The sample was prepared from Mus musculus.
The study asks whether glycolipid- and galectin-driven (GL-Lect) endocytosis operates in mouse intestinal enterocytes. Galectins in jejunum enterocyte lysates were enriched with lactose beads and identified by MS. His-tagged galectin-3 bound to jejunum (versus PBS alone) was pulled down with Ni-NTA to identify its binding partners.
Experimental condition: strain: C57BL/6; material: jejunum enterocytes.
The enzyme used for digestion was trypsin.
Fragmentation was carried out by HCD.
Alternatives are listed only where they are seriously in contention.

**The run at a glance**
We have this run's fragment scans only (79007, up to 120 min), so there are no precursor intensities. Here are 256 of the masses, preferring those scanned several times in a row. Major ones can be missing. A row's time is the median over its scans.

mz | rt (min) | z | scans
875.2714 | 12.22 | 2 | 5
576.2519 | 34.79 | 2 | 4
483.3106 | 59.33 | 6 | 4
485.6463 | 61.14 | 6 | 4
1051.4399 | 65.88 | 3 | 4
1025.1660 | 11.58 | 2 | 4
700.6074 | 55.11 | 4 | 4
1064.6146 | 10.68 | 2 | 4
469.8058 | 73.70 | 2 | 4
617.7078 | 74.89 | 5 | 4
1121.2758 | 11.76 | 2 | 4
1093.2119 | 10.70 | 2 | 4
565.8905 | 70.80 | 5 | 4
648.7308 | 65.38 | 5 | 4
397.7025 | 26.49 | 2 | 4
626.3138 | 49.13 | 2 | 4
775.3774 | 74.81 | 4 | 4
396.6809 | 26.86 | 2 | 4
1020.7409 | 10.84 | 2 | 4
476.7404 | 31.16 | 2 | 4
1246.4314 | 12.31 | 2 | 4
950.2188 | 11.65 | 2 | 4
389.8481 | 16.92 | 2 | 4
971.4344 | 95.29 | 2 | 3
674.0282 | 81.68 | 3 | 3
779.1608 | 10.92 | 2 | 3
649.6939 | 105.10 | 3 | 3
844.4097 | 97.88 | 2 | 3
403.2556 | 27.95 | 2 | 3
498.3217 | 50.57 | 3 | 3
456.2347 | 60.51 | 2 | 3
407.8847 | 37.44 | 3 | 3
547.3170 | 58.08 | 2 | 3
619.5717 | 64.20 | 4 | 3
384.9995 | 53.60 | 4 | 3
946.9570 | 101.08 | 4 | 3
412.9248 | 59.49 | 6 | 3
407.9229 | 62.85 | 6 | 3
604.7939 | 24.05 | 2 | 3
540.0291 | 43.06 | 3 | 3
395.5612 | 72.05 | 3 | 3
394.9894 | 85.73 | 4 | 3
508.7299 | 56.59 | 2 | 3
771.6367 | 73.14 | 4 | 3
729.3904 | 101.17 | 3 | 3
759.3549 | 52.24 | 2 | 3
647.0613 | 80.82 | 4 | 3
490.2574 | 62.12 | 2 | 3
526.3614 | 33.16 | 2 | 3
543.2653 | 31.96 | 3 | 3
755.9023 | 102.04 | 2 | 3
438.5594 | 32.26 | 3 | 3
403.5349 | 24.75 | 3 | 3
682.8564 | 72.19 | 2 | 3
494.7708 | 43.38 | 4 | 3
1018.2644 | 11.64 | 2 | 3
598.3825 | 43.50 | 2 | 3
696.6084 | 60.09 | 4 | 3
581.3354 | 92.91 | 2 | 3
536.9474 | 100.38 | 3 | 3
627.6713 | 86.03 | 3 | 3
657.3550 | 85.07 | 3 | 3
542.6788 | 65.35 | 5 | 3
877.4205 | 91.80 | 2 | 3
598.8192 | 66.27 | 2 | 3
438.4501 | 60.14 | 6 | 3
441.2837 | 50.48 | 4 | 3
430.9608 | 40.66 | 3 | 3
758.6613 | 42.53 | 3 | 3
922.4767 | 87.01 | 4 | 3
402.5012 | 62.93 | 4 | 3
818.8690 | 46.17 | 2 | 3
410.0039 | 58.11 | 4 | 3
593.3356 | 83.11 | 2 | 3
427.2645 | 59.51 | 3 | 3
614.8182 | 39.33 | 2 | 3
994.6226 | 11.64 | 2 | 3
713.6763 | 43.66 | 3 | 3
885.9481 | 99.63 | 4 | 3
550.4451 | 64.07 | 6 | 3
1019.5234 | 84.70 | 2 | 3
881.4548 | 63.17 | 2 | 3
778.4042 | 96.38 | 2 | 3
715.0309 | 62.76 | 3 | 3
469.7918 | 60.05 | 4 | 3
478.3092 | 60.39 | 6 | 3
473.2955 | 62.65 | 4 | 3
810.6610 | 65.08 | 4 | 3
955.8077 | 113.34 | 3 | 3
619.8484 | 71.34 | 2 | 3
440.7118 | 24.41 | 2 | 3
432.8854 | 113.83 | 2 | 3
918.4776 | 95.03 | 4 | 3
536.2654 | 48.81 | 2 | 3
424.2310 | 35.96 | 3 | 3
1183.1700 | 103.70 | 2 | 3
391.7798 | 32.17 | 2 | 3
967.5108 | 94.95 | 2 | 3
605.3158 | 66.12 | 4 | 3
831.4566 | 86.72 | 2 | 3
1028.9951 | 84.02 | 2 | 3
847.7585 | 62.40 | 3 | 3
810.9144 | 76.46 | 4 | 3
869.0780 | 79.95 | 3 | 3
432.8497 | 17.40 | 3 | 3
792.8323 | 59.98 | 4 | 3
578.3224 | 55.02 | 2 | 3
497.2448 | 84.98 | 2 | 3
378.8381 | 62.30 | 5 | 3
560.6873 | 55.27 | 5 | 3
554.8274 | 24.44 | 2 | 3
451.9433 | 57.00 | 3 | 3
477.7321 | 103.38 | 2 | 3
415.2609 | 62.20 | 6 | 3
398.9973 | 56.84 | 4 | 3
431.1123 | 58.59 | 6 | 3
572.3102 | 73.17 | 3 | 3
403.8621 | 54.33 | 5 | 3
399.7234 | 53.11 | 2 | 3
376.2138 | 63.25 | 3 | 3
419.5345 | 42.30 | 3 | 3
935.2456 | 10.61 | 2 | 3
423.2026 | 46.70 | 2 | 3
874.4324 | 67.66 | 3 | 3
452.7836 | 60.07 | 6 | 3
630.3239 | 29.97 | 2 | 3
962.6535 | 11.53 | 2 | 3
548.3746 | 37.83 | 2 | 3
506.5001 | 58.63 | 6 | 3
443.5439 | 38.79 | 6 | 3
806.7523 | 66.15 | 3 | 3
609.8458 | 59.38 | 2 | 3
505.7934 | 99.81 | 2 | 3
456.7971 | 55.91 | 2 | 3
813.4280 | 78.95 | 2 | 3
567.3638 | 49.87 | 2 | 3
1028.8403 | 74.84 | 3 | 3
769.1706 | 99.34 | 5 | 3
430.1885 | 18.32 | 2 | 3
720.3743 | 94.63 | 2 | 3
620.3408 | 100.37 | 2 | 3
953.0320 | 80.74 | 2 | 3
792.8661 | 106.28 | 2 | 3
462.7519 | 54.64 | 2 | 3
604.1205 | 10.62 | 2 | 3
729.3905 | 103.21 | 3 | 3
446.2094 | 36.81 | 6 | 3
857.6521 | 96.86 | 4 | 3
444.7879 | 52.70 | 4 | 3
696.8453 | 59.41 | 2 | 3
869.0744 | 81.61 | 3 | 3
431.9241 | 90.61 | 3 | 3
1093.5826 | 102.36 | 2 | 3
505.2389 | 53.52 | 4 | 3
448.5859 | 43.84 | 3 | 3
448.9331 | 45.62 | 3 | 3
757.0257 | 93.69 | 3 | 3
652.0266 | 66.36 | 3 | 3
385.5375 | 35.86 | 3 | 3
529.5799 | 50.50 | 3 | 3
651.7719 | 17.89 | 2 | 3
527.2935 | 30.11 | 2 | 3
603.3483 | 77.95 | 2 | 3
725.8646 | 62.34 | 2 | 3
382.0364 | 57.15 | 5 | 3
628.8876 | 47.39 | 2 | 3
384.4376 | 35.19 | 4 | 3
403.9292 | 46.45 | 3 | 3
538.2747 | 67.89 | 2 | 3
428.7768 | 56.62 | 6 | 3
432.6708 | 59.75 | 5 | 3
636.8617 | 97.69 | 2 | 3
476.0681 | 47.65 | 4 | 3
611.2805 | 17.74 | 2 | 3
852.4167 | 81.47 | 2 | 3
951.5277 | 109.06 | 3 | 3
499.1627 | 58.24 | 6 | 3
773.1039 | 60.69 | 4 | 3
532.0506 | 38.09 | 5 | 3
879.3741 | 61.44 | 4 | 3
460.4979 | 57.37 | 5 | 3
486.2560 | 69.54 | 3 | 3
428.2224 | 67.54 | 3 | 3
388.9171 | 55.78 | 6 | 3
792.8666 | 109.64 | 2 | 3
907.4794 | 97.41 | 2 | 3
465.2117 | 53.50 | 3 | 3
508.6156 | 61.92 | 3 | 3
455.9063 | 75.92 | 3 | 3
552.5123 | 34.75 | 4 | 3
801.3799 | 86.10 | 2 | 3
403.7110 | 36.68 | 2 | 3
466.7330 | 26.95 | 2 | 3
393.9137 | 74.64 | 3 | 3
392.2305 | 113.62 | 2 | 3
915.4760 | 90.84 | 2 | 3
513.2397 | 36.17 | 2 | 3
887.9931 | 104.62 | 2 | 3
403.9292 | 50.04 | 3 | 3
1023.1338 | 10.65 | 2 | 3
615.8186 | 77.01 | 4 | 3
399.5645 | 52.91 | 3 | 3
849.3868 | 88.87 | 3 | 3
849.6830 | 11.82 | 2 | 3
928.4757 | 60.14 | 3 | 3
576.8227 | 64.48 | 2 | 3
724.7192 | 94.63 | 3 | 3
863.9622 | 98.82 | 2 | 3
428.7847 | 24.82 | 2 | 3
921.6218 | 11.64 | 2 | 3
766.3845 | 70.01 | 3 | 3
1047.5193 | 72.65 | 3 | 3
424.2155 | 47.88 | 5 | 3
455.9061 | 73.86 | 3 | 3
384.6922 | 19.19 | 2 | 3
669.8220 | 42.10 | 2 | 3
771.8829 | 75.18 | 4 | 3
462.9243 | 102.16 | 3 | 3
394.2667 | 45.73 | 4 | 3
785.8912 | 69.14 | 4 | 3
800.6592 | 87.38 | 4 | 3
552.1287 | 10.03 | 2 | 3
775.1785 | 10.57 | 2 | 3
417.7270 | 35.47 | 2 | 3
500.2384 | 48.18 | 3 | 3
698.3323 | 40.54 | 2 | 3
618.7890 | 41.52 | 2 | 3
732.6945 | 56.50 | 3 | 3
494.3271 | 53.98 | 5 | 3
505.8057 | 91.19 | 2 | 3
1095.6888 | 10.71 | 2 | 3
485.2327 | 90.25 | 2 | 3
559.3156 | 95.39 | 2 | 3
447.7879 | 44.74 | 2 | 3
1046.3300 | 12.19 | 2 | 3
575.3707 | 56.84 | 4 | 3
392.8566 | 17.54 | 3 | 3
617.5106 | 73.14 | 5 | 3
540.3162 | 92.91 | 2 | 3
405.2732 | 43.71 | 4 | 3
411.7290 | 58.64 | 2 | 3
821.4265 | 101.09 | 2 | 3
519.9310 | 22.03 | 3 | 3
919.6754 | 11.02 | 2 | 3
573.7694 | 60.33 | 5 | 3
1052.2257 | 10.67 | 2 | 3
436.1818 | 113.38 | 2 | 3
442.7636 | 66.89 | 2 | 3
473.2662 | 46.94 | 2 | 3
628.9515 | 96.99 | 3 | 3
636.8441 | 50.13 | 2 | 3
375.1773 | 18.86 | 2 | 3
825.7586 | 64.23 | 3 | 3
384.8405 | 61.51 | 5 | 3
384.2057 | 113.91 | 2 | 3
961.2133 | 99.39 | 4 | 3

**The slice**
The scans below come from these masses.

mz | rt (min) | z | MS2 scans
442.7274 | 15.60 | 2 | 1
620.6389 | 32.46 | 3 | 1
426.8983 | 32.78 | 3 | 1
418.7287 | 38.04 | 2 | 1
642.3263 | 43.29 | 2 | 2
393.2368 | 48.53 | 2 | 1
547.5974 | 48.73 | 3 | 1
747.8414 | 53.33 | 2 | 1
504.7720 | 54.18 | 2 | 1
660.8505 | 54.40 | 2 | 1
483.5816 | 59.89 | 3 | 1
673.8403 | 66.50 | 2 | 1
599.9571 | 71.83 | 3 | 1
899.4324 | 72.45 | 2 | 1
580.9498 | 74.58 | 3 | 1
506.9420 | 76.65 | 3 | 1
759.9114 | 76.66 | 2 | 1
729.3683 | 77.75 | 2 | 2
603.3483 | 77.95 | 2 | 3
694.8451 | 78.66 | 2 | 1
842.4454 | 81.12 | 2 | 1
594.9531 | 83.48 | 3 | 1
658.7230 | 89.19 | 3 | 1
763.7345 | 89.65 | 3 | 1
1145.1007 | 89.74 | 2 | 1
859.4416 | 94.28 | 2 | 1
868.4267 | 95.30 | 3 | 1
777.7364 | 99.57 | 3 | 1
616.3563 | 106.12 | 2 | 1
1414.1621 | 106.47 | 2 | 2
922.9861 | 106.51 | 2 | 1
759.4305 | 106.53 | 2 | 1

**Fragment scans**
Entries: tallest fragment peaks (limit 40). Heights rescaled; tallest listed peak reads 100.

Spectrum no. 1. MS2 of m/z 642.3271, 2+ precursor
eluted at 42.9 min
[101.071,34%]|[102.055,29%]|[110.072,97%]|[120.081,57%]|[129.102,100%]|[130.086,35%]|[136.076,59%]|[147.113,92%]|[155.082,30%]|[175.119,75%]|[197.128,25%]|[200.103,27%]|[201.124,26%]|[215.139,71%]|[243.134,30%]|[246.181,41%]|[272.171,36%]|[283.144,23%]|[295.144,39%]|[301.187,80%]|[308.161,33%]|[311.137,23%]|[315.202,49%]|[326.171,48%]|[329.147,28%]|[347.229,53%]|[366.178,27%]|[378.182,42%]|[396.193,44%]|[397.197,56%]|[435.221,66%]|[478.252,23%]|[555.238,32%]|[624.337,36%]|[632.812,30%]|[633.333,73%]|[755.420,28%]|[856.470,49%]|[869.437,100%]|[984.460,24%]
Fragment assignments: y1+ +K (147.113), y3+ +PA (315.202), y8+ (869.437), y8++ (435.221), b2+ +EL (243.134), y1-H2O+ (129.102), y1-NH3+ (130.086), y2-NH3+ (201.124), y7-NH3++ (378.182), b3-H2O+ (326.171), a1+ (102.055), a2+ (215.139), internal-PDENV (555.238)
Potential peptides:
* ELTAPDENVPAK (0.90)

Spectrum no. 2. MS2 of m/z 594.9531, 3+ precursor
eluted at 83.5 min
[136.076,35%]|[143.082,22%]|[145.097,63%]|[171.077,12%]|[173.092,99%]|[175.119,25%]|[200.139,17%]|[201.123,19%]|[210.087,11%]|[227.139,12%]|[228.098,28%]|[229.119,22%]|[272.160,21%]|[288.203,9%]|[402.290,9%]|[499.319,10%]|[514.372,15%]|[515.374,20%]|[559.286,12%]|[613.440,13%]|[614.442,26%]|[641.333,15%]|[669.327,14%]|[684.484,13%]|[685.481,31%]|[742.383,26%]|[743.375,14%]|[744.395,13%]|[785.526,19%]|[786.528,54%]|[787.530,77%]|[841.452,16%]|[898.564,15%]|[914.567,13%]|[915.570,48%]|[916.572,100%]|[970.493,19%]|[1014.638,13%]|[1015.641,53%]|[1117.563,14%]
Fragment assignments: y1+ +R (175.119), y5+ (641.333), y6+ +T (742.383), y7+ +V (841.452), y8+ +E (970.493), y9+ +F (1117.563), y9++ (559.286), y11++ +GY (669.327), b2+ +[+42.0106]-GA (171.077), b3+ +G (228.098), b3-H2O+ (210.087), a2+ (143.082), immonium Y (136.076)
Potential peptides:
* [+42.0106]-GAGAFGYFEVTHDITR (0.70)

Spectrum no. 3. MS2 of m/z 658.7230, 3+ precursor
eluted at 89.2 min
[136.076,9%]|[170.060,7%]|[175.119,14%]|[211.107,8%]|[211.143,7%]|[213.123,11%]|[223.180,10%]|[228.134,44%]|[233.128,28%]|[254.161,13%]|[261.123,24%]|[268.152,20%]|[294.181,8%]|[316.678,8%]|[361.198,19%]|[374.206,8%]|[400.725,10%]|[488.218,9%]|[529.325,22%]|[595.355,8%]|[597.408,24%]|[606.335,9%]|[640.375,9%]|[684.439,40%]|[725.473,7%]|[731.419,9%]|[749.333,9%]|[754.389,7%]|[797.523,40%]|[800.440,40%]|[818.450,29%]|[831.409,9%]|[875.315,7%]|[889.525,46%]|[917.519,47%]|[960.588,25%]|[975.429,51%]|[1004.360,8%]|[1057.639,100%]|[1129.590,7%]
Fragment assignments: y1+ +R (175.119), y5+ (597.408), y6+ +S (684.439), y7+ +L (797.523), y8+ +Y (960.588), y9+ +P (1057.639), y9++ (529.325), b2+ +RP (254.161), b5++ +SPP (268.152), b6++ +P (316.678), b7+ +V (731.419), b8+ +S (818.450), b9+ +V (917.519), b8-H2O+ (800.440), b8-H2O++ (400.725), a9+ (889.525), internal-PL (211.143), internal-PY-CO (233.128), internal-PY (261.123), internal-PPV (294.181), internal-PYL (374.206), immonium Y (136.076)
Potential peptides:
* RPSPPPVSVPYLSPLVLR (0.99)

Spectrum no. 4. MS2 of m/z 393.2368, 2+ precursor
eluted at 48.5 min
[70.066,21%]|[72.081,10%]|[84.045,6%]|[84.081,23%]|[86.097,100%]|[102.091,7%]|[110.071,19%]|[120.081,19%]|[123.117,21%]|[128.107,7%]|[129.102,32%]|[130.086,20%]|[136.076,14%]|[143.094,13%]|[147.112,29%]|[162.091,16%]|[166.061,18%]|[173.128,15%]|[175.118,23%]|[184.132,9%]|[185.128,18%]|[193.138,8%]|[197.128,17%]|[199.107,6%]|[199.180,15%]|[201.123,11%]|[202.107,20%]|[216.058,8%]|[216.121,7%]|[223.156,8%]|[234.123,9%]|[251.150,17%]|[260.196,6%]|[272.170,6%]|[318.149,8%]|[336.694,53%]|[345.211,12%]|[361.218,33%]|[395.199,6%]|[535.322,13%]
Fragment assignments: y1+ +K (147.112), y2+ +L (260.196), y5+ +FAG (535.322), y6++ +H (336.694), b2+ +IH (251.150), y1-H2O+ (129.102), y1-NH3+ (130.086), a2+ (223.156), immonium K-NH3 (84.081), immonium L/I (86.097), immonium H (110.071), immonium F (120.081)
Potential peptides:
* IHFAGLK (0.95)

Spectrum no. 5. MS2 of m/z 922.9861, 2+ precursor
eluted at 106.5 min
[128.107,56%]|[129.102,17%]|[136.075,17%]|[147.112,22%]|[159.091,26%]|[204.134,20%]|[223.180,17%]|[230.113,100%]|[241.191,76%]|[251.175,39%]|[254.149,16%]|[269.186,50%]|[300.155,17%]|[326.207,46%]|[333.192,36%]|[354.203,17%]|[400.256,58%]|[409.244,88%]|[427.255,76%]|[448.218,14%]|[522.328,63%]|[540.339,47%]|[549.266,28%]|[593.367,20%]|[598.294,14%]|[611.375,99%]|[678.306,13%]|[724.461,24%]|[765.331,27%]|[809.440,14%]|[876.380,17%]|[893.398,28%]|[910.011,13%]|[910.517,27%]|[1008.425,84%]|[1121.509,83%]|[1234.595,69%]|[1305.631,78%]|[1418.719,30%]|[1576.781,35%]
Fragment assignments: y1+ +K (147.112), y2+ +W (333.192), y3+ +D (448.218), y4+ +T (549.266), y5+ +E (678.306), y7+ +QS (893.398), y8+ +D (1008.425), y9+ +I (1121.509), y10+ +L (1234.595), y11+ +A (1305.631), y12+ +L (1418.719), y14+ +GT (1576.781), b2+ +[+42.0106]-IL (269.186), b3+ +G (326.207), b4+ +T (427.255), b5+ +L (540.339), b6+ +A (611.375), b7+ +L (724.461), y1-H2O+ (129.102), y7-NH3+ (876.380), b2-H2O+ (251.175), b4-H2O+ (409.244), b5-H2O+ (522.328), b6-H2O+ (593.367), a1+ (128.107), a2+ (241.191), immonium W (159.091)
Potential peptides:
* [+42.0106]-ILGTLALIDQSETDWK (0.90)

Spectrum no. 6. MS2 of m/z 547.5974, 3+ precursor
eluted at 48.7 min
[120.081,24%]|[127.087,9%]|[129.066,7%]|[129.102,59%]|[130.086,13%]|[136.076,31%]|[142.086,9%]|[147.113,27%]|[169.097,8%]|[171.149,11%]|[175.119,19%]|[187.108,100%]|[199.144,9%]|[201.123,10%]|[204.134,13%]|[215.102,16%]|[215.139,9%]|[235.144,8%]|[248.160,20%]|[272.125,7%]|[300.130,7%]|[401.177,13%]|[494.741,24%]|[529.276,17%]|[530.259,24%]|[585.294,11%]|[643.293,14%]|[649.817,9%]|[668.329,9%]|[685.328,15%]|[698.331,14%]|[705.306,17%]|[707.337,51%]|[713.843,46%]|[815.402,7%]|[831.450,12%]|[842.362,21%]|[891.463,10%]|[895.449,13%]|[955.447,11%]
Fragment assignments: no assignments
Potential peptides: no confident match

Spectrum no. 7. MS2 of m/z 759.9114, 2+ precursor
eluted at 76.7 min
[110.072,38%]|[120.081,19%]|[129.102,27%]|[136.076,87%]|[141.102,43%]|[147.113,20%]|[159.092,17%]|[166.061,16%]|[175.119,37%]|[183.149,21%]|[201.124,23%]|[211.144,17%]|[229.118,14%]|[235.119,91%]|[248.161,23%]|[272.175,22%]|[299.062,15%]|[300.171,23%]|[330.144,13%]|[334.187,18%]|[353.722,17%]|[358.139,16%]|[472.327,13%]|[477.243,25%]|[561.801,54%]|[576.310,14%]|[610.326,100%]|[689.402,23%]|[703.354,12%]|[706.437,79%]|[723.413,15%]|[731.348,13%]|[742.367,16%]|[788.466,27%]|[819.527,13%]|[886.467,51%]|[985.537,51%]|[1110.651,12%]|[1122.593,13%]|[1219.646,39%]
Fragment assignments: y1+ +K (147.113), y2+ +T (248.161), y7+ (886.467), y8+ +V (985.537), y9+ +H (1122.593), y9++ (561.801), y10+ +P (1219.646), y10++ (610.326), b2+ +IW (300.171), y1-H2O+ (129.102), a2+ (272.175), internal-PH (235.119), internal-PHV (334.187), internal-PHVYSF (731.348), immonium H (110.072), immonium F (120.081), immonium Y (136.076), immonium W (159.092)
Potential peptides:
* IWPHVYSFLQTK (0.99)

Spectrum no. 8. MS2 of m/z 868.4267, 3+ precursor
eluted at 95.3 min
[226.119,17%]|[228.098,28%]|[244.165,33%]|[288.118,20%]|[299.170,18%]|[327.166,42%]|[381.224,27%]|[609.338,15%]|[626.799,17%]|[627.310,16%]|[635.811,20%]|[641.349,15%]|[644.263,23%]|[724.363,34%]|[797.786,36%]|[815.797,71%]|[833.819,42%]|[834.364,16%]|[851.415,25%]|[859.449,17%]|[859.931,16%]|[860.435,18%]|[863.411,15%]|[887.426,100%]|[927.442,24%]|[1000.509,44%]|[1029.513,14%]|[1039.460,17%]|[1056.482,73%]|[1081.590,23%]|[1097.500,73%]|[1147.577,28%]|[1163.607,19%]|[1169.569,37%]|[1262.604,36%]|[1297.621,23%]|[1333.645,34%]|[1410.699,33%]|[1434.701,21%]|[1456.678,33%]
Fragment assignments: y2+ +PK (244.165), y3+ +H (381.224), y5+ +EV (609.338), y6+ +D (724.363), y7+ +Y (887.426), y8+ +L (1000.509), y9+ +F (1147.577), y10+ +D (1262.604), y11+ +A (1333.645), y12+ +T (1434.701), b5+ (641.349), b8+ +NGD (927.442), b9+ +E (1056.482), b10+ +L (1169.569), b11++ +T (635.811), b13+ +AD (1456.678), internal-TAD (288.118)
Potential peptides:
* [+42.0106]-KIEIDNGDELTADFLYDEVHPK (0.65)

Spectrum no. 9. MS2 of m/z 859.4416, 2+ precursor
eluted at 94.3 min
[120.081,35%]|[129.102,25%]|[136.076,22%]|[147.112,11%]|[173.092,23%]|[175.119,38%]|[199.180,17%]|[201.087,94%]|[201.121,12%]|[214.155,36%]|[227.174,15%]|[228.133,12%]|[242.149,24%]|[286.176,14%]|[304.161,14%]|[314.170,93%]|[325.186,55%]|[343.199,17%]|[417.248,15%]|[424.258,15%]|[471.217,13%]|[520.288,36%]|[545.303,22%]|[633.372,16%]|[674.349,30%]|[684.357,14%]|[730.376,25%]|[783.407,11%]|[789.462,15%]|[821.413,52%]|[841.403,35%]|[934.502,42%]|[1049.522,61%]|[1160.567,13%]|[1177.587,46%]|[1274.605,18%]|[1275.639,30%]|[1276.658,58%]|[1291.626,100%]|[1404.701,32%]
Fragment assignments: y1+ +R (175.119), y2+ +E (304.161), y3+ +L (417.248), y4+ +Q (545.303), y5+ +E (674.349), y6+ +F (821.413), y7+ +L (934.502), y8+ +D (1049.522), y9+ +Q (1177.587), y10+ +N (1291.626), y11+ +I (1404.701), b2+ +AE (201.087), b3+ +I (314.170), y9-NH3+ (1160.567), y10-NH3+ (1274.605), a2+ (173.092), a3+ (286.176), internal-II-CO (199.180), internal-QL-CO (214.155), internal-II (227.174), internal-IN (228.133), internal-QL (242.149), internal-INQD (471.217), immonium F (120.081)
Potential peptides:
* AEIINQDLFEQLER (0.99)

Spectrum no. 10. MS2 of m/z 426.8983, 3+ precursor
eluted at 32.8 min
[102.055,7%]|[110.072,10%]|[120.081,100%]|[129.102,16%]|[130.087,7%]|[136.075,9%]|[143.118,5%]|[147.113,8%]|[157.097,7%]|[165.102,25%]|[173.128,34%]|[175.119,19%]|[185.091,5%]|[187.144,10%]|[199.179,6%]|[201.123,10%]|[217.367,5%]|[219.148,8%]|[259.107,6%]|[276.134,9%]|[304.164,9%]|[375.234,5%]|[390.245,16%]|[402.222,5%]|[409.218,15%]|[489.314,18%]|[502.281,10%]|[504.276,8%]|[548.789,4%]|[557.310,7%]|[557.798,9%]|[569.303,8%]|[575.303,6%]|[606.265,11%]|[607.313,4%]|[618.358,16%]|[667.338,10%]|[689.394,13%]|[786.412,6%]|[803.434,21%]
Fragment assignments: y1+ +R (175.119), y3+ +SK (390.245), y4+ +V (489.314), y5+ +E (618.358), y6+ +A (689.394), y7+ +N (803.434), y7++ (402.222), y9++ +SL (502.281), b2+ +FQ (276.134), y7-NH3+ (786.412), y10-NH3++ (557.798), b2-NH3+ (259.107), internal-SL-CO (173.128), internal-SL (201.123), immonium E (102.055), immonium F (120.081)
Potential peptides:
* FQSLNAEVSKR (0.99)

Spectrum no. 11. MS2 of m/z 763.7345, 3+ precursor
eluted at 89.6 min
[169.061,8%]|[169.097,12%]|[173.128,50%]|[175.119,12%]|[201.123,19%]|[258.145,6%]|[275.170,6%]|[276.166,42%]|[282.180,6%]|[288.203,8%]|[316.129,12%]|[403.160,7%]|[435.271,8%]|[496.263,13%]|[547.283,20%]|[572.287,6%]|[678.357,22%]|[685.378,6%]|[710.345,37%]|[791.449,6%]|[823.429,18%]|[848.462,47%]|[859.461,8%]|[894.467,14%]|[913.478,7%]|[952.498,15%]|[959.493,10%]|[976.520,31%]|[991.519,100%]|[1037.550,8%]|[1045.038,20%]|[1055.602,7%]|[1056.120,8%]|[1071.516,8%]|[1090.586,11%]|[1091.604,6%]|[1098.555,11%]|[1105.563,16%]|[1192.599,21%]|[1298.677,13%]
Fragment assignments: y1+ +R (175.119), y2+ +T (276.166), y5+ +GVD (547.283), y6+ +Y (710.345), y7+ +I (823.429), y8+ +A (894.467), y9+ +P (991.519), y9++ (496.263), y10+ +V (1090.586), y15++ (859.461), y16++ +W (952.498), y18++ +GQ (1045.038), b2+ +SL (201.123), b3+ +G (258.145), b5+ +QW (572.287), b9+ (1071.516), b11+ +KV (1298.677), a2+ (173.128), internal-PA (169.097), internal-PAI (282.180)
Potential peptides:
* SLGQWLQEEKVPAIYGVDTR (0.99)

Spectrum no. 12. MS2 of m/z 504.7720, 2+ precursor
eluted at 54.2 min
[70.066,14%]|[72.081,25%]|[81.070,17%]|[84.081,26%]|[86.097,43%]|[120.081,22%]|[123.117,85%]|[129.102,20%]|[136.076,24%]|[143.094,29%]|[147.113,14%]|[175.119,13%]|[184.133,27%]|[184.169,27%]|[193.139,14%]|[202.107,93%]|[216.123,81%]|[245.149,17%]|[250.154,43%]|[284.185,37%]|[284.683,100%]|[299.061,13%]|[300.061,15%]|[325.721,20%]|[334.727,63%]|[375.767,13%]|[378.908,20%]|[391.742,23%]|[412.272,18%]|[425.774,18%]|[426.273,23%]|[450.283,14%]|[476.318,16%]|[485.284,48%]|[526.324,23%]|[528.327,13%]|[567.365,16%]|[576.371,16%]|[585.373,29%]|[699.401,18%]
Fragment assignments: y1+ +K (147.113), y1-H2O+ (129.102), immonium V (72.081), immonium K-NH3 (84.081), immonium L/I (86.097), immonium Y (136.076)
Potential peptides:
* DGVYSVIQK (0.60)

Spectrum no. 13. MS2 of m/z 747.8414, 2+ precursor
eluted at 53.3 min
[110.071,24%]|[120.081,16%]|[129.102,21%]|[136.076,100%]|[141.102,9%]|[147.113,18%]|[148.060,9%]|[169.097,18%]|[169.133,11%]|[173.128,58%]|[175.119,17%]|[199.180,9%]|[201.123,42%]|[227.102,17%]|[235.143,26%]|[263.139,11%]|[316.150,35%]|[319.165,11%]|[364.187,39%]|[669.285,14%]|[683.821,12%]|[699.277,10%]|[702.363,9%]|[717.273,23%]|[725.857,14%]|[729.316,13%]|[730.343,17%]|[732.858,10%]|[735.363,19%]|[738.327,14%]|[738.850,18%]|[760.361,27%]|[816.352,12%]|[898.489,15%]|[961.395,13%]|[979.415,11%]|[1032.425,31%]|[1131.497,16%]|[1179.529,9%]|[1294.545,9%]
Fragment assignments: y1+ +E (148.060), y3+ +PA (316.150), y6+ +HSE (669.285), y8+ +EY (961.395), y9+ +A (1032.425), y10+ +V (1131.497), y11+ +Y (1294.545), b2+ +SL (201.123), b3+ +Y (364.187), b10+ (1179.529), a2+ (173.128), internal-PA-CO (141.102), internal-PA (169.097), internal-EP (227.102), internal-YV-CO (235.143), internal-YV (263.139), immonium H (110.071), immonium Y (136.076)
Potential peptides:
* SLYVAEYHSEPAE (0.99)

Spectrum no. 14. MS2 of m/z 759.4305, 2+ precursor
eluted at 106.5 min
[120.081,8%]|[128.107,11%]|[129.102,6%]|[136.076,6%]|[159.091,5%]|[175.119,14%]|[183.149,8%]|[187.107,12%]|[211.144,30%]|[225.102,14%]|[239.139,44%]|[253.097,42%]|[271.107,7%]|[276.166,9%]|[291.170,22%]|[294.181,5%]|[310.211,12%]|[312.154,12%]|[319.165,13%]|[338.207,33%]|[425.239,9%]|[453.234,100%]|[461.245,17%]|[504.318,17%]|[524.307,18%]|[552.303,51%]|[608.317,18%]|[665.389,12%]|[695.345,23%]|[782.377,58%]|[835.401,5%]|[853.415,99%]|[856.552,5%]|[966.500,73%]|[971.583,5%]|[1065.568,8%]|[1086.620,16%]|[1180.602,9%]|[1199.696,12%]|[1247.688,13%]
Fragment assignments: y1+ +R (175.119), y8+ (856.552), y9+ +D (971.583), y10+ +D (1086.620), y11+ +I (1199.696), b2+ +[+42.0106]-IY (319.165), a1+ (128.107), a2+ (291.170), immonium Y (136.076)
Potential peptides:
* [+42.0106]-IYIDDGLISLVVR (0.35)

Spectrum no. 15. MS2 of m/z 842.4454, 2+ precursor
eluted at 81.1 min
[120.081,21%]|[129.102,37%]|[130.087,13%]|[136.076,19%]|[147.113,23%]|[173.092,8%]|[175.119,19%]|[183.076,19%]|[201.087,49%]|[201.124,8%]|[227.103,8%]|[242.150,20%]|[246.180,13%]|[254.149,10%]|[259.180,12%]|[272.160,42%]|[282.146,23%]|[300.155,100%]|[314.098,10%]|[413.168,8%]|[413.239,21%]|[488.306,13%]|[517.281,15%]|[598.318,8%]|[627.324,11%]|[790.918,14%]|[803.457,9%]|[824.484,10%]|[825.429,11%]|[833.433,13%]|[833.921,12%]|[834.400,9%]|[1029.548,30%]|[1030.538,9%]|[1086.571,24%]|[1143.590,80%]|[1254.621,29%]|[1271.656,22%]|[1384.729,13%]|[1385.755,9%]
Fragment assignments: y1+ +K (147.113), y2+ +V (246.180), y4+ +EI (488.306), y7+ +SEV (803.457), y9+ +PE (1029.548), y10+ +G (1086.571), y11+ +G (1143.590), y12+ +Q (1271.656), y13+ +L (1384.729), b2+ +[+42.0106]-TG (201.087), b3+ +V (300.155), b4+ +L (413.239), b6+ +QG (598.318), y1-H2O+ (129.102), y1-NH3+ (130.087), y12-NH3+ (1254.621), y12-H2O++ (627.324), b2-H2O+ (183.076), b3-H2O+ (282.146), a2+ (173.092), a3+ (272.160), precursor-H2O++ (833.433), precursor-NH3++ (833.921), internal-PE (227.103), internal-LQ (242.150)
Potential peptides:
* [+42.0106]-TGVLQGGPESEVEIVK (0.80)

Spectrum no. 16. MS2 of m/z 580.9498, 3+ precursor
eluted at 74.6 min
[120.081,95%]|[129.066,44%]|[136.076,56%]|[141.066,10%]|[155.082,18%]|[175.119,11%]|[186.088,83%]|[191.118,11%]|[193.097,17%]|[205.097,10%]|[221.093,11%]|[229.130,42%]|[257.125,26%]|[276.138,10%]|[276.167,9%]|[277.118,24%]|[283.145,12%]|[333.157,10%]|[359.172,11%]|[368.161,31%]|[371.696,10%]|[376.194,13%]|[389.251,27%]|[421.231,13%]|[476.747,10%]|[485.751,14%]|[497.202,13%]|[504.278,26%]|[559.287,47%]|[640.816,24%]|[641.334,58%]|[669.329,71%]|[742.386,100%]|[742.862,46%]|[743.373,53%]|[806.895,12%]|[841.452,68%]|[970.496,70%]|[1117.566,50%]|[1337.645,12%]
Fragment assignments: y1+ +R (175.119), y2+ +T (276.167), y3+ +I (389.251), y4+ +D (504.278), y5+ +H (641.334), y6+ +T (742.386), y6++ (371.696), y7+ +V (841.452), y7++ (421.231), y8+ +E (970.496), y8++ (485.751), y9+ +F (1117.566), y9++ (559.287), y10++ +Y (640.816), y11+ +G (1337.645), y11++ (669.329), y12++ +F (742.862), y14++ +GA (806.895), b2+ +GA (129.066), b3+ +G (186.088), b4+ +A (257.125), y8-H2O++ (476.747), a4+ (229.130), internal-GY-CO (193.097), internal-FG (205.097), internal-GY (221.093), internal-FE (277.118), internal-GAFG (333.157), internal-FGY (368.161), internal-GYFE (497.202), immonium F (120.081), immonium Y (136.076)
Potential peptides:
* GAGAFGYFEVTHDITR (0.99)

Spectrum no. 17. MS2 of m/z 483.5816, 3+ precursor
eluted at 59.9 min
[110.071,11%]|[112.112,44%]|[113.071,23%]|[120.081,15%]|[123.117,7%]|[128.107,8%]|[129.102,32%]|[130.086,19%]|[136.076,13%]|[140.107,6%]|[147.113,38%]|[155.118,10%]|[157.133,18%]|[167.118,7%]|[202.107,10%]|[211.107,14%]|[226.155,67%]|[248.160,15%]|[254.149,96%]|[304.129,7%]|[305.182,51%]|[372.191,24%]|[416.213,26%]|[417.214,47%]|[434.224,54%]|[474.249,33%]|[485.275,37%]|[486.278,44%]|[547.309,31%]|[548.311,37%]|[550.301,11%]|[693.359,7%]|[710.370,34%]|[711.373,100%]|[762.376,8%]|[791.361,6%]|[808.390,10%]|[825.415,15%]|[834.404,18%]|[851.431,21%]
Fragment assignments: y1+ +K (147.113), y7+ (834.404), y8++ +L (474.249), y1-H2O+ (129.102), y1-NH3+ (130.086)
Potential peptides:
* ELTSALTTPEMQK (0.35)
* [+42.0106]-RIFSSEHDIFR (0.10)
More than one sequence is compatible with the scan.

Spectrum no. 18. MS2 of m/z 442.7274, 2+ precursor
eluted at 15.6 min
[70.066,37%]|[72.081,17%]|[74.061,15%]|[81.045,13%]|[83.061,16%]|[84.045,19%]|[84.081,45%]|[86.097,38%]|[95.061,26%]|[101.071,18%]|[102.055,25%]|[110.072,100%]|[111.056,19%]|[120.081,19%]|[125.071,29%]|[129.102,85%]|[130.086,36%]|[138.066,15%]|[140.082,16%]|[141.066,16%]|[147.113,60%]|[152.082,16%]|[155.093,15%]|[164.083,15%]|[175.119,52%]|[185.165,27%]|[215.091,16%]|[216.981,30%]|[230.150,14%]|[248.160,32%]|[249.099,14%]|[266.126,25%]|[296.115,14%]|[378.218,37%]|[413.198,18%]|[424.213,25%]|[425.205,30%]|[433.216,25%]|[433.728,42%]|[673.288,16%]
Fragment assignments: y1+ +K (147.113), y2+ +T (248.160), b2+ +HQ (266.126), y1-H2O+ (129.102), y1-NH3+ (130.086), y2-H2O+ (230.150), b2-NH3+ (249.099), precursor-H2O++ (433.728), immonium T (74.061), immonium E-H2O (84.045), immonium K-NH3 (84.081), immonium L/I (86.097), immonium Q (101.071), immonium E (102.055), immonium H (110.072)
Potential peptides:
* HQLEETK (0.85)

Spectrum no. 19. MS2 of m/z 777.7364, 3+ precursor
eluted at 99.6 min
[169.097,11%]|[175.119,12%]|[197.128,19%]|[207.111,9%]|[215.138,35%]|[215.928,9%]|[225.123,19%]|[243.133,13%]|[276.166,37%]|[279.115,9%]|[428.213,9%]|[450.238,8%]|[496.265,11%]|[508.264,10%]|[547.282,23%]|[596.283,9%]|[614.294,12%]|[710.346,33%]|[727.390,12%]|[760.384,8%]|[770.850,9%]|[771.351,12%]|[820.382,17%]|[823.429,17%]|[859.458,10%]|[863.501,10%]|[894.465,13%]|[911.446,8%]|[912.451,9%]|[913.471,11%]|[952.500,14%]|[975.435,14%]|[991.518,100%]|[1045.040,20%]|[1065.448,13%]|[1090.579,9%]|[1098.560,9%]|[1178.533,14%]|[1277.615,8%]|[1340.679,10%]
Compared with scan 11, this peptide measures about 42.01 Da heavier. The peaks in common include scan 11's y7+, y8+, y9+, y9++, y10+, y15++, y16++ and y18++. Moved by the same mass: that scan's b2+ to 243.133, b5+ to 614.294, b11+ to 1340.679.
Fragment assignments: y1+ +R (175.119), y2+ +T (276.166), y5+ +GVD (547.282), y6+ +Y (710.346), y7+ +I (823.429), y8+ +A (894.465), y9+ +P (991.518), y9++ (496.265), y10+ +V (1090.579), y15++ (859.458), y16++ +W (952.500), y18++ +GQ (1045.040), b2+ +[+42.0106]-SL (243.133), b4+ +GQ (428.213), b5+ +W (614.294), b11+ (1340.679), b2-H2O+ (225.123), b5-H2O+ (596.283), a2+ (215.138), internal-PA (169.097), internal-VP (197.128)
Potential peptides:
* [+42.0106]-SLGQWLQEEKVPAIYGVDTR (0.85)

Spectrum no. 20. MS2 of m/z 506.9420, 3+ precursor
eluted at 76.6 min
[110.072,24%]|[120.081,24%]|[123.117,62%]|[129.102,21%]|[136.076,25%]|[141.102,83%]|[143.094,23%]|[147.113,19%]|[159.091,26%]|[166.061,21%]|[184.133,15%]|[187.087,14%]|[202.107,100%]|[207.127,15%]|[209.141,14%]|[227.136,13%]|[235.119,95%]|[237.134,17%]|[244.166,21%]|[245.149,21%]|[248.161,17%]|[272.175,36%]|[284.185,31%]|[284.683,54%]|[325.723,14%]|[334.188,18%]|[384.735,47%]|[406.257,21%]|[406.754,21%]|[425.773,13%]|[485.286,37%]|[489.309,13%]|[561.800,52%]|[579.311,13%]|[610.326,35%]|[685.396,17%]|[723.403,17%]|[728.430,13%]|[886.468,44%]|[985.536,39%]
The same neutral mass as scan 7, at another charge and at about the same time. Recurring here: scan 7's y1+, y2+, y7+, y8+, y9++ and y10++.
Fragment assignments: y1+ +K (147.113), y2+ +T (248.161), y6+ (723.403), y7+ +Y (886.468), y8+ +V (985.536), y9++ +H (561.800), y10++ +P (610.326), y1-H2O+ (129.102), a2+ (272.175), internal-PHV (334.188), immonium H (110.072), immonium F (120.081), immonium Y (136.076), immonium W (159.091)
Potential peptides:
* IWPHVYSFLQTK (0.99)

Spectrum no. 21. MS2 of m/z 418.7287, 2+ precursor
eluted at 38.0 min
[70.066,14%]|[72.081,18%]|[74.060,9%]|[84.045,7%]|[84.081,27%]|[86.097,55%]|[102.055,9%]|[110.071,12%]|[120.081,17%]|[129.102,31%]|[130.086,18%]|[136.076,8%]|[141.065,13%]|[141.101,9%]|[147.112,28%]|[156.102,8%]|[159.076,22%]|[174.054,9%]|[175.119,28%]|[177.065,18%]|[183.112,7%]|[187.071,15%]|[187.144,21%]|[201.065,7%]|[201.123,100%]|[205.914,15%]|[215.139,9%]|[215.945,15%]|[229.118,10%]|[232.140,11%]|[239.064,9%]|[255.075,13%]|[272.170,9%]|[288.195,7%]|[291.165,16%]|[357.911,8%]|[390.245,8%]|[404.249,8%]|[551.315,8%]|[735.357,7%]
Fragment assignments: y1+ +K (147.112), y3+ +GS (291.165), y4+ +I (404.249), y5+ +F (551.315), b2+ +GE (187.071), y1-H2O+ (129.102), y1-NH3+ (130.086), a2+ (159.076), immonium V (72.081), immonium E-H2O (84.045), immonium K-NH3 (84.081), immonium L/I (86.097), immonium E (102.055), immonium F (120.081)
Potential peptides:
* GEVFIGSK (0.99)

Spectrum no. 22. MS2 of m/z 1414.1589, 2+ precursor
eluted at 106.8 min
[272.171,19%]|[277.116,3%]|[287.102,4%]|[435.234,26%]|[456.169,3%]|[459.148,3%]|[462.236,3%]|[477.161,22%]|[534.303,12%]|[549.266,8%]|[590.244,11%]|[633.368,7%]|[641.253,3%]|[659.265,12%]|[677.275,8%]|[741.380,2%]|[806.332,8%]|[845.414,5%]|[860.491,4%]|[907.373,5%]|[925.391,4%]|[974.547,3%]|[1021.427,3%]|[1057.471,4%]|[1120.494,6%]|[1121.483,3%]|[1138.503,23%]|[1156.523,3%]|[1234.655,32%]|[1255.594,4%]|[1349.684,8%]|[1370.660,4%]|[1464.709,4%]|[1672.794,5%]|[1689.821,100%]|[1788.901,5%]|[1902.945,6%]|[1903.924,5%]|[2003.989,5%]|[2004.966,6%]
Fragment assignments: y2+ +PR (272.171), y3+ +Y (435.234), y4+ +V (534.303), y5+ +V (633.368), y7+ +NL (860.491), y8+ +N (974.547), y10+ +PY (1234.655), y11+ +D (1349.684), y12+ +D (1464.709), y14+ +PQ (1689.821), y14++ (845.414), y15+ +V (1788.901), y16+ +N (1902.945), y17+ +T (2003.989), b4+ (477.161), b5+ +L (590.244), b6+ +S (677.275), b8+ +FT (925.391), b10+ +NV (1138.503), y14-NH3+ (1672.794), b2-H2O+ (287.102), b4-H2O+ (459.148), b6-H2O+ (659.265), b7-H2O+ (806.332), b9-H2O+ (1021.427), b10-H2O+ (1120.494), b10-NH3+ (1121.483), a2+ (277.116), internal-PQDD (456.169), internal-FTNV (462.236)
Potential peptides:
* [+42.0106]-DFGDLSFTNVPQDDPYNNLVVYPR (0.75)

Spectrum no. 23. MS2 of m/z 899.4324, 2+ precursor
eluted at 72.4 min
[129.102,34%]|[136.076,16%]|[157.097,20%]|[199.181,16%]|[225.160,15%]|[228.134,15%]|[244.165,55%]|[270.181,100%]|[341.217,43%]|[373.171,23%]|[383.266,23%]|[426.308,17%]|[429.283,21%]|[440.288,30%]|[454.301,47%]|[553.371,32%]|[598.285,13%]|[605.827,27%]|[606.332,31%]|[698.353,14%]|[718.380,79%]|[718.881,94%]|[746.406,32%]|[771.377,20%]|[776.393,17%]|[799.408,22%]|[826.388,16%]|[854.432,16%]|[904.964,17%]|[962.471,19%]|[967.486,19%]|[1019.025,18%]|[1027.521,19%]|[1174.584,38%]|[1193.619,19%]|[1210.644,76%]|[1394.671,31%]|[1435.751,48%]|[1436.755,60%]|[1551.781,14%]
Fragment assignments: y5+ (698.353), y6+ +T (799.408), y8+ +EV (1027.521), y9+ +F (1174.584), y11+ +GY (1394.671), y12++ +F (771.377), y14-H2O++ (826.388), immonium Y (136.076)
Potential peptides:
* GAGAFGYFEVTH[+57.0215]DITR (0.20)
* GAGAFGYFEVTHD[+57.0215]ITR (0.15)
The peaks do not settle the modification site.

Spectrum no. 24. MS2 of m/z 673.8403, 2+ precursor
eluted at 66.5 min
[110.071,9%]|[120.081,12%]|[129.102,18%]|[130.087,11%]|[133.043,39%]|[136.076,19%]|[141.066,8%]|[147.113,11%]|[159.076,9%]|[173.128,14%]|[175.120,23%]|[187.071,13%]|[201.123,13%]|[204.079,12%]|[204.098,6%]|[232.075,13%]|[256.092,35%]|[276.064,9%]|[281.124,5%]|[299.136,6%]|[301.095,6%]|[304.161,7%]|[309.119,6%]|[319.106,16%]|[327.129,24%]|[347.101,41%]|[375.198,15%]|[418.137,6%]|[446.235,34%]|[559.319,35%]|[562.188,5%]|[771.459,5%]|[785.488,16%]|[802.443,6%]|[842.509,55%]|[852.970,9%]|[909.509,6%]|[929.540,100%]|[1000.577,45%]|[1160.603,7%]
Fragment assignments: y1+ +R (175.120), y2+ +E (304.161), y3+ +A (375.198), y4+ +A (446.235), y5+ +L (559.319), y7+ +IL (785.488), y8+ +G (842.509), y9+ +S (929.540), y10+ +A (1000.577), y11+ +C[+57.0215] (1160.603), b2+ +AD (187.071), b3+ +C[+57.0215] (347.101), b4+ +A (418.137), b6+ +SG (562.188), a2+ (159.076), a3+ (319.106), internal-C[+57.0215]A-CO (204.079), internal-C[+57.0215]A (232.075), internal-DC[+57.0215] (276.064), immonium C(cam) (133.043)
Potential peptides:
* ADC[+57.0215]ASGILLAAER (0.99)

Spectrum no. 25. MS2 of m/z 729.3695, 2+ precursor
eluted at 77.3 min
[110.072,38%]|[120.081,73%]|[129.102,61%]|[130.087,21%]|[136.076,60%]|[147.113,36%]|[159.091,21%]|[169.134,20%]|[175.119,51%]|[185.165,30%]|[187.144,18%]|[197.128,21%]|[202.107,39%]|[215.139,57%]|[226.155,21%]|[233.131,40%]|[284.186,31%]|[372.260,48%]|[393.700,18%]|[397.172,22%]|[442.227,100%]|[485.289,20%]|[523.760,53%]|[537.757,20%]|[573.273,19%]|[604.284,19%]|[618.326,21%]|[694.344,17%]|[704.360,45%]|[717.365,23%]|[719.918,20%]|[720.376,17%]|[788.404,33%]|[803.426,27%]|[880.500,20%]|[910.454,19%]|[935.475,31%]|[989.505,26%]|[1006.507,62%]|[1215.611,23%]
Fragment assignments: y1+ +K (147.113), y3+ +PK (372.260), y7+ (880.500), y10+ +GDY (1215.611), y1-H2O+ (129.102), y1-NH3+ (130.087), b4-H2O+ (397.172), a2+ (215.139), precursor-H2O++ (720.376), immonium F (120.081), immonium Y (136.076)
Potential peptides:
* ELGDYFVFDPKK (0.90)

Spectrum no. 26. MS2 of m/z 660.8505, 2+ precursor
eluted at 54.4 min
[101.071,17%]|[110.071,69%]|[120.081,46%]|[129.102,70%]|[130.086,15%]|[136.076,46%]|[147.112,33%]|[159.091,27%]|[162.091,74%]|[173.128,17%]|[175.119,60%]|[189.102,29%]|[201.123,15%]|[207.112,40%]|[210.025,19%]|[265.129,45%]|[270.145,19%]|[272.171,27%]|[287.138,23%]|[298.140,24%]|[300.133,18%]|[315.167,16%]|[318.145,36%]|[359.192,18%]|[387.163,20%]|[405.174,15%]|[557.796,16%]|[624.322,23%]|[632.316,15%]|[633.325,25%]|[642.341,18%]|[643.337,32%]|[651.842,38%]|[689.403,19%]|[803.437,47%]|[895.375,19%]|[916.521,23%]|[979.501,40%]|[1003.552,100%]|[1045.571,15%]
Against scan 10, this peptide measures about 42.01 Da heavier. Shared peaks include scan 10's y1+ and y7+. Shifted by that mass: that scan's b2+ to 318.145.
Fragment assignments: y1+ +R (175.119), y7+ (803.437), y8+ +L (916.521), y9+ +S (1003.552), b2+ +[+42.0106]-FQ (318.145), b3+ +S (405.174), y10-NH3++ (557.796), b2-H2O+ (300.133), b3-H2O+ (387.163), a1+ (162.091), precursor-H2O++ (651.842), internal-SL-CO (173.128), internal-SL (201.123), internal-SLN (315.167), immonium Q (101.071), immonium F (120.081)
Potential peptides:
* [+42.0106]-FQSLNAEVSKR (0.70)

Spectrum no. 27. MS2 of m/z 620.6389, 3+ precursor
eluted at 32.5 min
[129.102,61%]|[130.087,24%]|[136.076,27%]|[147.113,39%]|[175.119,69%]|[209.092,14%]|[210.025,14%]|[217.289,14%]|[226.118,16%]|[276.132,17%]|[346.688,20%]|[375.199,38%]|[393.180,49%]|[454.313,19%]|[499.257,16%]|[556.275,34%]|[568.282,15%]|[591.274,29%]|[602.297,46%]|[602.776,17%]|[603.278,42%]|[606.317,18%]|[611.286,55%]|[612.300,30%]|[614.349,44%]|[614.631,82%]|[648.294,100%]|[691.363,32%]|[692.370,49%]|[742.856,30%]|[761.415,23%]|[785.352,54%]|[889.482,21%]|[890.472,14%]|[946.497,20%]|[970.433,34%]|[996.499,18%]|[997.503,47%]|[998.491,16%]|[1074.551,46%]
Fragment assignments: y1+ +R (175.119), y3+ +AE (375.199), y5+ +TD (591.274), y6+ +G (648.294), y7+ +H (785.352), y7++ (393.180), y9+ +GQ (970.433), b4+ (454.313), b5+ +C[+57.0215] (614.349), b6+ +F (761.415), b8+ +QG (946.497), b9+ +Q (1074.551), b13++ (742.856), precursor-NH3+++ (614.631), internal-FQ (276.132)
Potential peptides:
* RLIAC[+57.0215]FQGQHGTDAER isolated at M+1 (0.99)

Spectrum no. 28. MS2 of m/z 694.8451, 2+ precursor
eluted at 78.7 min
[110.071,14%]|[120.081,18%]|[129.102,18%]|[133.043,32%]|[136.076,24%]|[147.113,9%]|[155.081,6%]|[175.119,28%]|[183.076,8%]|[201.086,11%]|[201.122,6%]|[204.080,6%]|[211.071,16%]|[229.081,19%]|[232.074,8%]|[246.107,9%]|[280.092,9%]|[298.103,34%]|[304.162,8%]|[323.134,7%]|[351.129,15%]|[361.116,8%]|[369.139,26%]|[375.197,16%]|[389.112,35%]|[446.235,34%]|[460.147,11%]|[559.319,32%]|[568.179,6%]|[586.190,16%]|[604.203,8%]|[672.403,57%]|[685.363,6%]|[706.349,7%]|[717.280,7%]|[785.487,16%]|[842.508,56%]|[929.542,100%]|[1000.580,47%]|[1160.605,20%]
Relative to scan 24, the neutral mass is about 42.01 Da heavier. Shared peaks include that scan's y3+, y4+, y5+, y7+, y8+, y9+, y10+ and y11+. Moved by the same mass: that scan's b2+ to 229.081, b3+ to 389.112, b4+ to 460.147, b6+ to 604.203.
Fragment assignments: y1+ +R (175.119), y2+ +E (304.162), y3+ +A (375.197), y4+ +A (446.235), y5+ +L (559.319), y6+ +L (672.403), y7+ +I (785.487), y8+ +G (842.508), y9+ +S (929.542), y10+ +A (1000.580), y11+ +C[+57.0215] (1160.605), b2+ +[+42.0106]-AD (229.081), b3+ +C[+57.0215] (389.112), b4+ +A (460.147), b6+ +SG (604.203), b7+ +I (717.280), b2-H2O+ (211.071), b6-H2O+ (586.190), a2+ (201.086), a3+ (361.116), internal-C[+57.0215]A-CO (204.080), internal-C[+57.0215]A (232.074), immonium C(cam) (133.043)
Potential peptides:
* [+42.0106]-ADC[+57.0215]ASGILLAAER (0.90)

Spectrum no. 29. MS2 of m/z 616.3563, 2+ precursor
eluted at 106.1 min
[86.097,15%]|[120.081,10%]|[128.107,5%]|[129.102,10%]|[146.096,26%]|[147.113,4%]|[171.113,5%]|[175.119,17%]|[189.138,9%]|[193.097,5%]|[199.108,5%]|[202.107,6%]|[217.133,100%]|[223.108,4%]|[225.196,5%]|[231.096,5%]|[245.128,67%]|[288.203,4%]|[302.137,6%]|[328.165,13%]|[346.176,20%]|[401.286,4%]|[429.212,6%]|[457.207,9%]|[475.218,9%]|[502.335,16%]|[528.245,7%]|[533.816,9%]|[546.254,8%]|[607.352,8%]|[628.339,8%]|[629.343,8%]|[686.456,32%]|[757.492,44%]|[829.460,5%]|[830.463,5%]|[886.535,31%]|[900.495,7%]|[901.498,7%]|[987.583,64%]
Fragment assignments: y1+ +R (175.119), y2+ +L (288.203), y3+ +I (401.286), y4+ +T (502.335), y6+ +AI (686.456), y7+ +A (757.492), y8+ +E (886.535), y9+ +T (987.583), b2+ +[+26.0157]-FA (245.128), b3+ +T (346.176), b4+ +E (475.218), b5+ +A (546.254), b3-H2O+ (328.165), b4-H2O+ (457.207), b5-H2O+ (528.245), a1+ (146.096), a2+ (217.133), precursor-H2O++ (607.352), internal-TE (231.096), internal-ATE (302.137), immonium L/I (86.097), immonium F (120.081)
Potential peptides:
* [+26.0157]-FATEAAITILR (0.75)

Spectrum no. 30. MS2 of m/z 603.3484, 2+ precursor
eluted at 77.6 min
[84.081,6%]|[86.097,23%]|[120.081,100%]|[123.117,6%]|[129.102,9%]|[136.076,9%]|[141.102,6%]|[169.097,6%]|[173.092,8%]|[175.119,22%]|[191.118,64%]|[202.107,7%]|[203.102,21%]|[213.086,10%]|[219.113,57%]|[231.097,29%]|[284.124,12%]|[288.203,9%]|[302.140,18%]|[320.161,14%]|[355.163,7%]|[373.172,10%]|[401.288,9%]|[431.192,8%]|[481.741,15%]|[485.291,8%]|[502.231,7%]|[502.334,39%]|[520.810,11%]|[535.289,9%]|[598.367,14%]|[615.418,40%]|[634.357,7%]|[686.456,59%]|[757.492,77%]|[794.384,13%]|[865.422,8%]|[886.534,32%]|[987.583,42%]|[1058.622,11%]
Fragment assignments: y1+ +R (175.119), y2+ +L (288.203), y3+ +I (401.288), y4+ +T (502.334), y5+ +I (615.418), y6+ +A (686.456), y7+ +A (757.492), y8+ +E (886.534), y9+ +T (987.583), y10+ +A (1058.622), b2+ +FA (219.113), b3+ +T (320.161), y9-H2O++ (485.291), y10-H2O++ (520.810), b4-H2O+ (431.192), b5-H2O+ (502.231), a2+ (191.118), internal-AT (173.092), internal-TE-CO (203.102), internal-TE-H2O (213.086), internal-TE (231.097), internal-ATEA (373.172), immonium L/I (86.097), immonium F (120.081)
Potential peptides:
* FATEAAITILR (0.99)

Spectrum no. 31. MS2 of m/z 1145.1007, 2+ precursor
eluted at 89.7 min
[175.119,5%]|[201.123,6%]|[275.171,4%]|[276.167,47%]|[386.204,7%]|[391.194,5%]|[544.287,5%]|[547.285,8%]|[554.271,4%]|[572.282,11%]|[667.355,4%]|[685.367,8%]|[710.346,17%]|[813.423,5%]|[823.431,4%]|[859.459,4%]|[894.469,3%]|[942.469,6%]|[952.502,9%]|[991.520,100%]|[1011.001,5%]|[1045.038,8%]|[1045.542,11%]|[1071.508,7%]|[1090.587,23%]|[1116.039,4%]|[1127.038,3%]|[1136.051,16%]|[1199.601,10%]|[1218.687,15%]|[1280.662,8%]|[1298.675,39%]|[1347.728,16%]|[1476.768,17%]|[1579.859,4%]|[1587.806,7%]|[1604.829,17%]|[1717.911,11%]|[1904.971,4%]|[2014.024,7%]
The same neutral mass as scan 11, at another charge and at about the same time. Recurring here: that scan's y6+, y7+, y8+, y9+, y10+, y15++, y16++ and y18++.
Fragment assignments: y1+ +R (175.119), y2+ +T (276.167), y3+ +D (391.194), y5+ +GV (547.285), y6+ +Y (710.346), y7+ +I (823.431), y8+ +A (894.469), y9+ +P (991.520), y10+ +V (1090.587), y11+ +K (1218.687), y12+ +E (1347.728), y13+ +E (1476.768), y14+ +Q (1604.829), y15+ +L (1717.911), y15++ (859.459), y16++ +W (952.502), y18++ +GQ (1045.038), b2+ +SL (201.123), b4+ +GQ (386.204), b5+ +W (572.282), b6+ +L (685.367), b7+ +Q (813.423), b8+ +E (942.469), b9+ +E (1071.508), b10+ +K (1199.601), b11+ +V (1298.675), b14+ +PAI (1579.859), b18+ (2014.024), y14-NH3+ (1587.806), b5-H2O+ (554.271), b6-H2O+ (667.355), b11-H2O+ (1280.662), a5+ (544.287), y18++ 13C (1045.542)
Potential peptides:
* SLGQWLQEEKVPAIYGVDTR (0.99)

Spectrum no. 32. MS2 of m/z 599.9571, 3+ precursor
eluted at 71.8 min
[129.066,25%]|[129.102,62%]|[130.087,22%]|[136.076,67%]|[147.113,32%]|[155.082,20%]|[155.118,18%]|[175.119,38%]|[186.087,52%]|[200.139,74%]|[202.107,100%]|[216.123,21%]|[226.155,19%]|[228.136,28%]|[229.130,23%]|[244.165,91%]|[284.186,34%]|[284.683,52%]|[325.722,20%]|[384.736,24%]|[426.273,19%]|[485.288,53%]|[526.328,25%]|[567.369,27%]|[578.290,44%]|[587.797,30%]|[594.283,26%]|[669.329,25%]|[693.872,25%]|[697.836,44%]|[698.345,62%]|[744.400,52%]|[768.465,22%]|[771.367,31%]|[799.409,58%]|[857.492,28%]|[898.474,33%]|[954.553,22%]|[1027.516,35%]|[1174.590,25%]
Fragment assignments: y1+ +R (175.119), y6+ (799.409), y7+ +V (898.474), y8+ +E (1027.516), y9+ +F (1174.590), y9++ (587.797), y10++ +Y (669.329), y11++ +G (697.836), y12++ +F (771.367), b2+ +GA (129.066), b3+ +G (186.087), precursor-NH3+++ (594.283), immonium Y (136.076)
Potential peptides:
* GAGAFGYFEVTH[+57.0215]DITR (0.40)
* GAGAFGYFEVTHD[+57.0215]ITR (0.30)
The peaks do not settle the modification site.

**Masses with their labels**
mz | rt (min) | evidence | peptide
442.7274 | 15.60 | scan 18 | HQLEETK
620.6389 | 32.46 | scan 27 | RLIAC[+57.0215]FQGQHGTDAER isolated at M+1
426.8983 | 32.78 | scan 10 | FQSLNAEVSKR
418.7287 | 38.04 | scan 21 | GEVFIGSK
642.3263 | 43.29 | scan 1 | ELTAPDENVPAK
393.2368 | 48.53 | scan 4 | IHFAGLK
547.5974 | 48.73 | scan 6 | no label
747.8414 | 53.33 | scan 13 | SLYVAEYHSEPAE
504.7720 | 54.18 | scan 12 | DGVYSVIQK (uncertain)
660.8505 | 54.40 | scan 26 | [+42.0106]-FQSLNAEVSKR (uncertain)
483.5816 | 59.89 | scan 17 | ELTSALTTPEMQK (only a guess)
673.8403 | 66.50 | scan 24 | ADC[+57.0215]ASGILLAAER
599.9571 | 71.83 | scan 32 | GAGAFGYFEVTH[+57.0215]DITR (only a guess)
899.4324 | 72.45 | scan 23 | GAGAFGYFEVTH[+57.0215]DITR (only a guess)
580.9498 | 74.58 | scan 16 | GAGAFGYFEVTHDITR
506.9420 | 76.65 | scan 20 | IWPHVYSFLQTK
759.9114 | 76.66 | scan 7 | IWPHVYSFLQTK
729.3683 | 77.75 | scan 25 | ELGDYFVFDPKK
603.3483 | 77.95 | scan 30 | FATEAAITILR
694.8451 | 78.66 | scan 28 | [+42.0106]-ADC[+57.0215]ASGILLAAER
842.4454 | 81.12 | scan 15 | [+42.0106]-TGVLQGGPESEVEIVK (uncertain)
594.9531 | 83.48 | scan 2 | [+42.0106]-GAGAFGYFEVTHDITR (uncertain)
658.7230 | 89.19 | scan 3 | RPSPPPVSVPYLSPLVLR
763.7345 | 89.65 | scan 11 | SLGQWLQEEKVPAIYGVDTR
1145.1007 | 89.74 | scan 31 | SLGQWLQEEKVPAIYGVDTR
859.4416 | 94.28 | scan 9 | AEIINQDLFEQLER
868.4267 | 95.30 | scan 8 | [+42.0106]-KIEIDNGDELTADFLYDEVHPK (uncertain)
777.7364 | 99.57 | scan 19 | [+42.0106]-SLGQWLQEEKVPAIYGVDTR
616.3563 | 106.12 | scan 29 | [+26.0157]-FATEAAITILR (uncertain)
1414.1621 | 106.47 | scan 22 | [+42.0106]-DFGDLSFTNVPQDDPYNNLVVYPR (uncertain)
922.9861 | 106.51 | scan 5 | [+42.0106]-ILGTLALIDQSETDWK
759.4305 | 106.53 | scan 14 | [+42.0106]-IYIDDGLISLVVR (only a guess)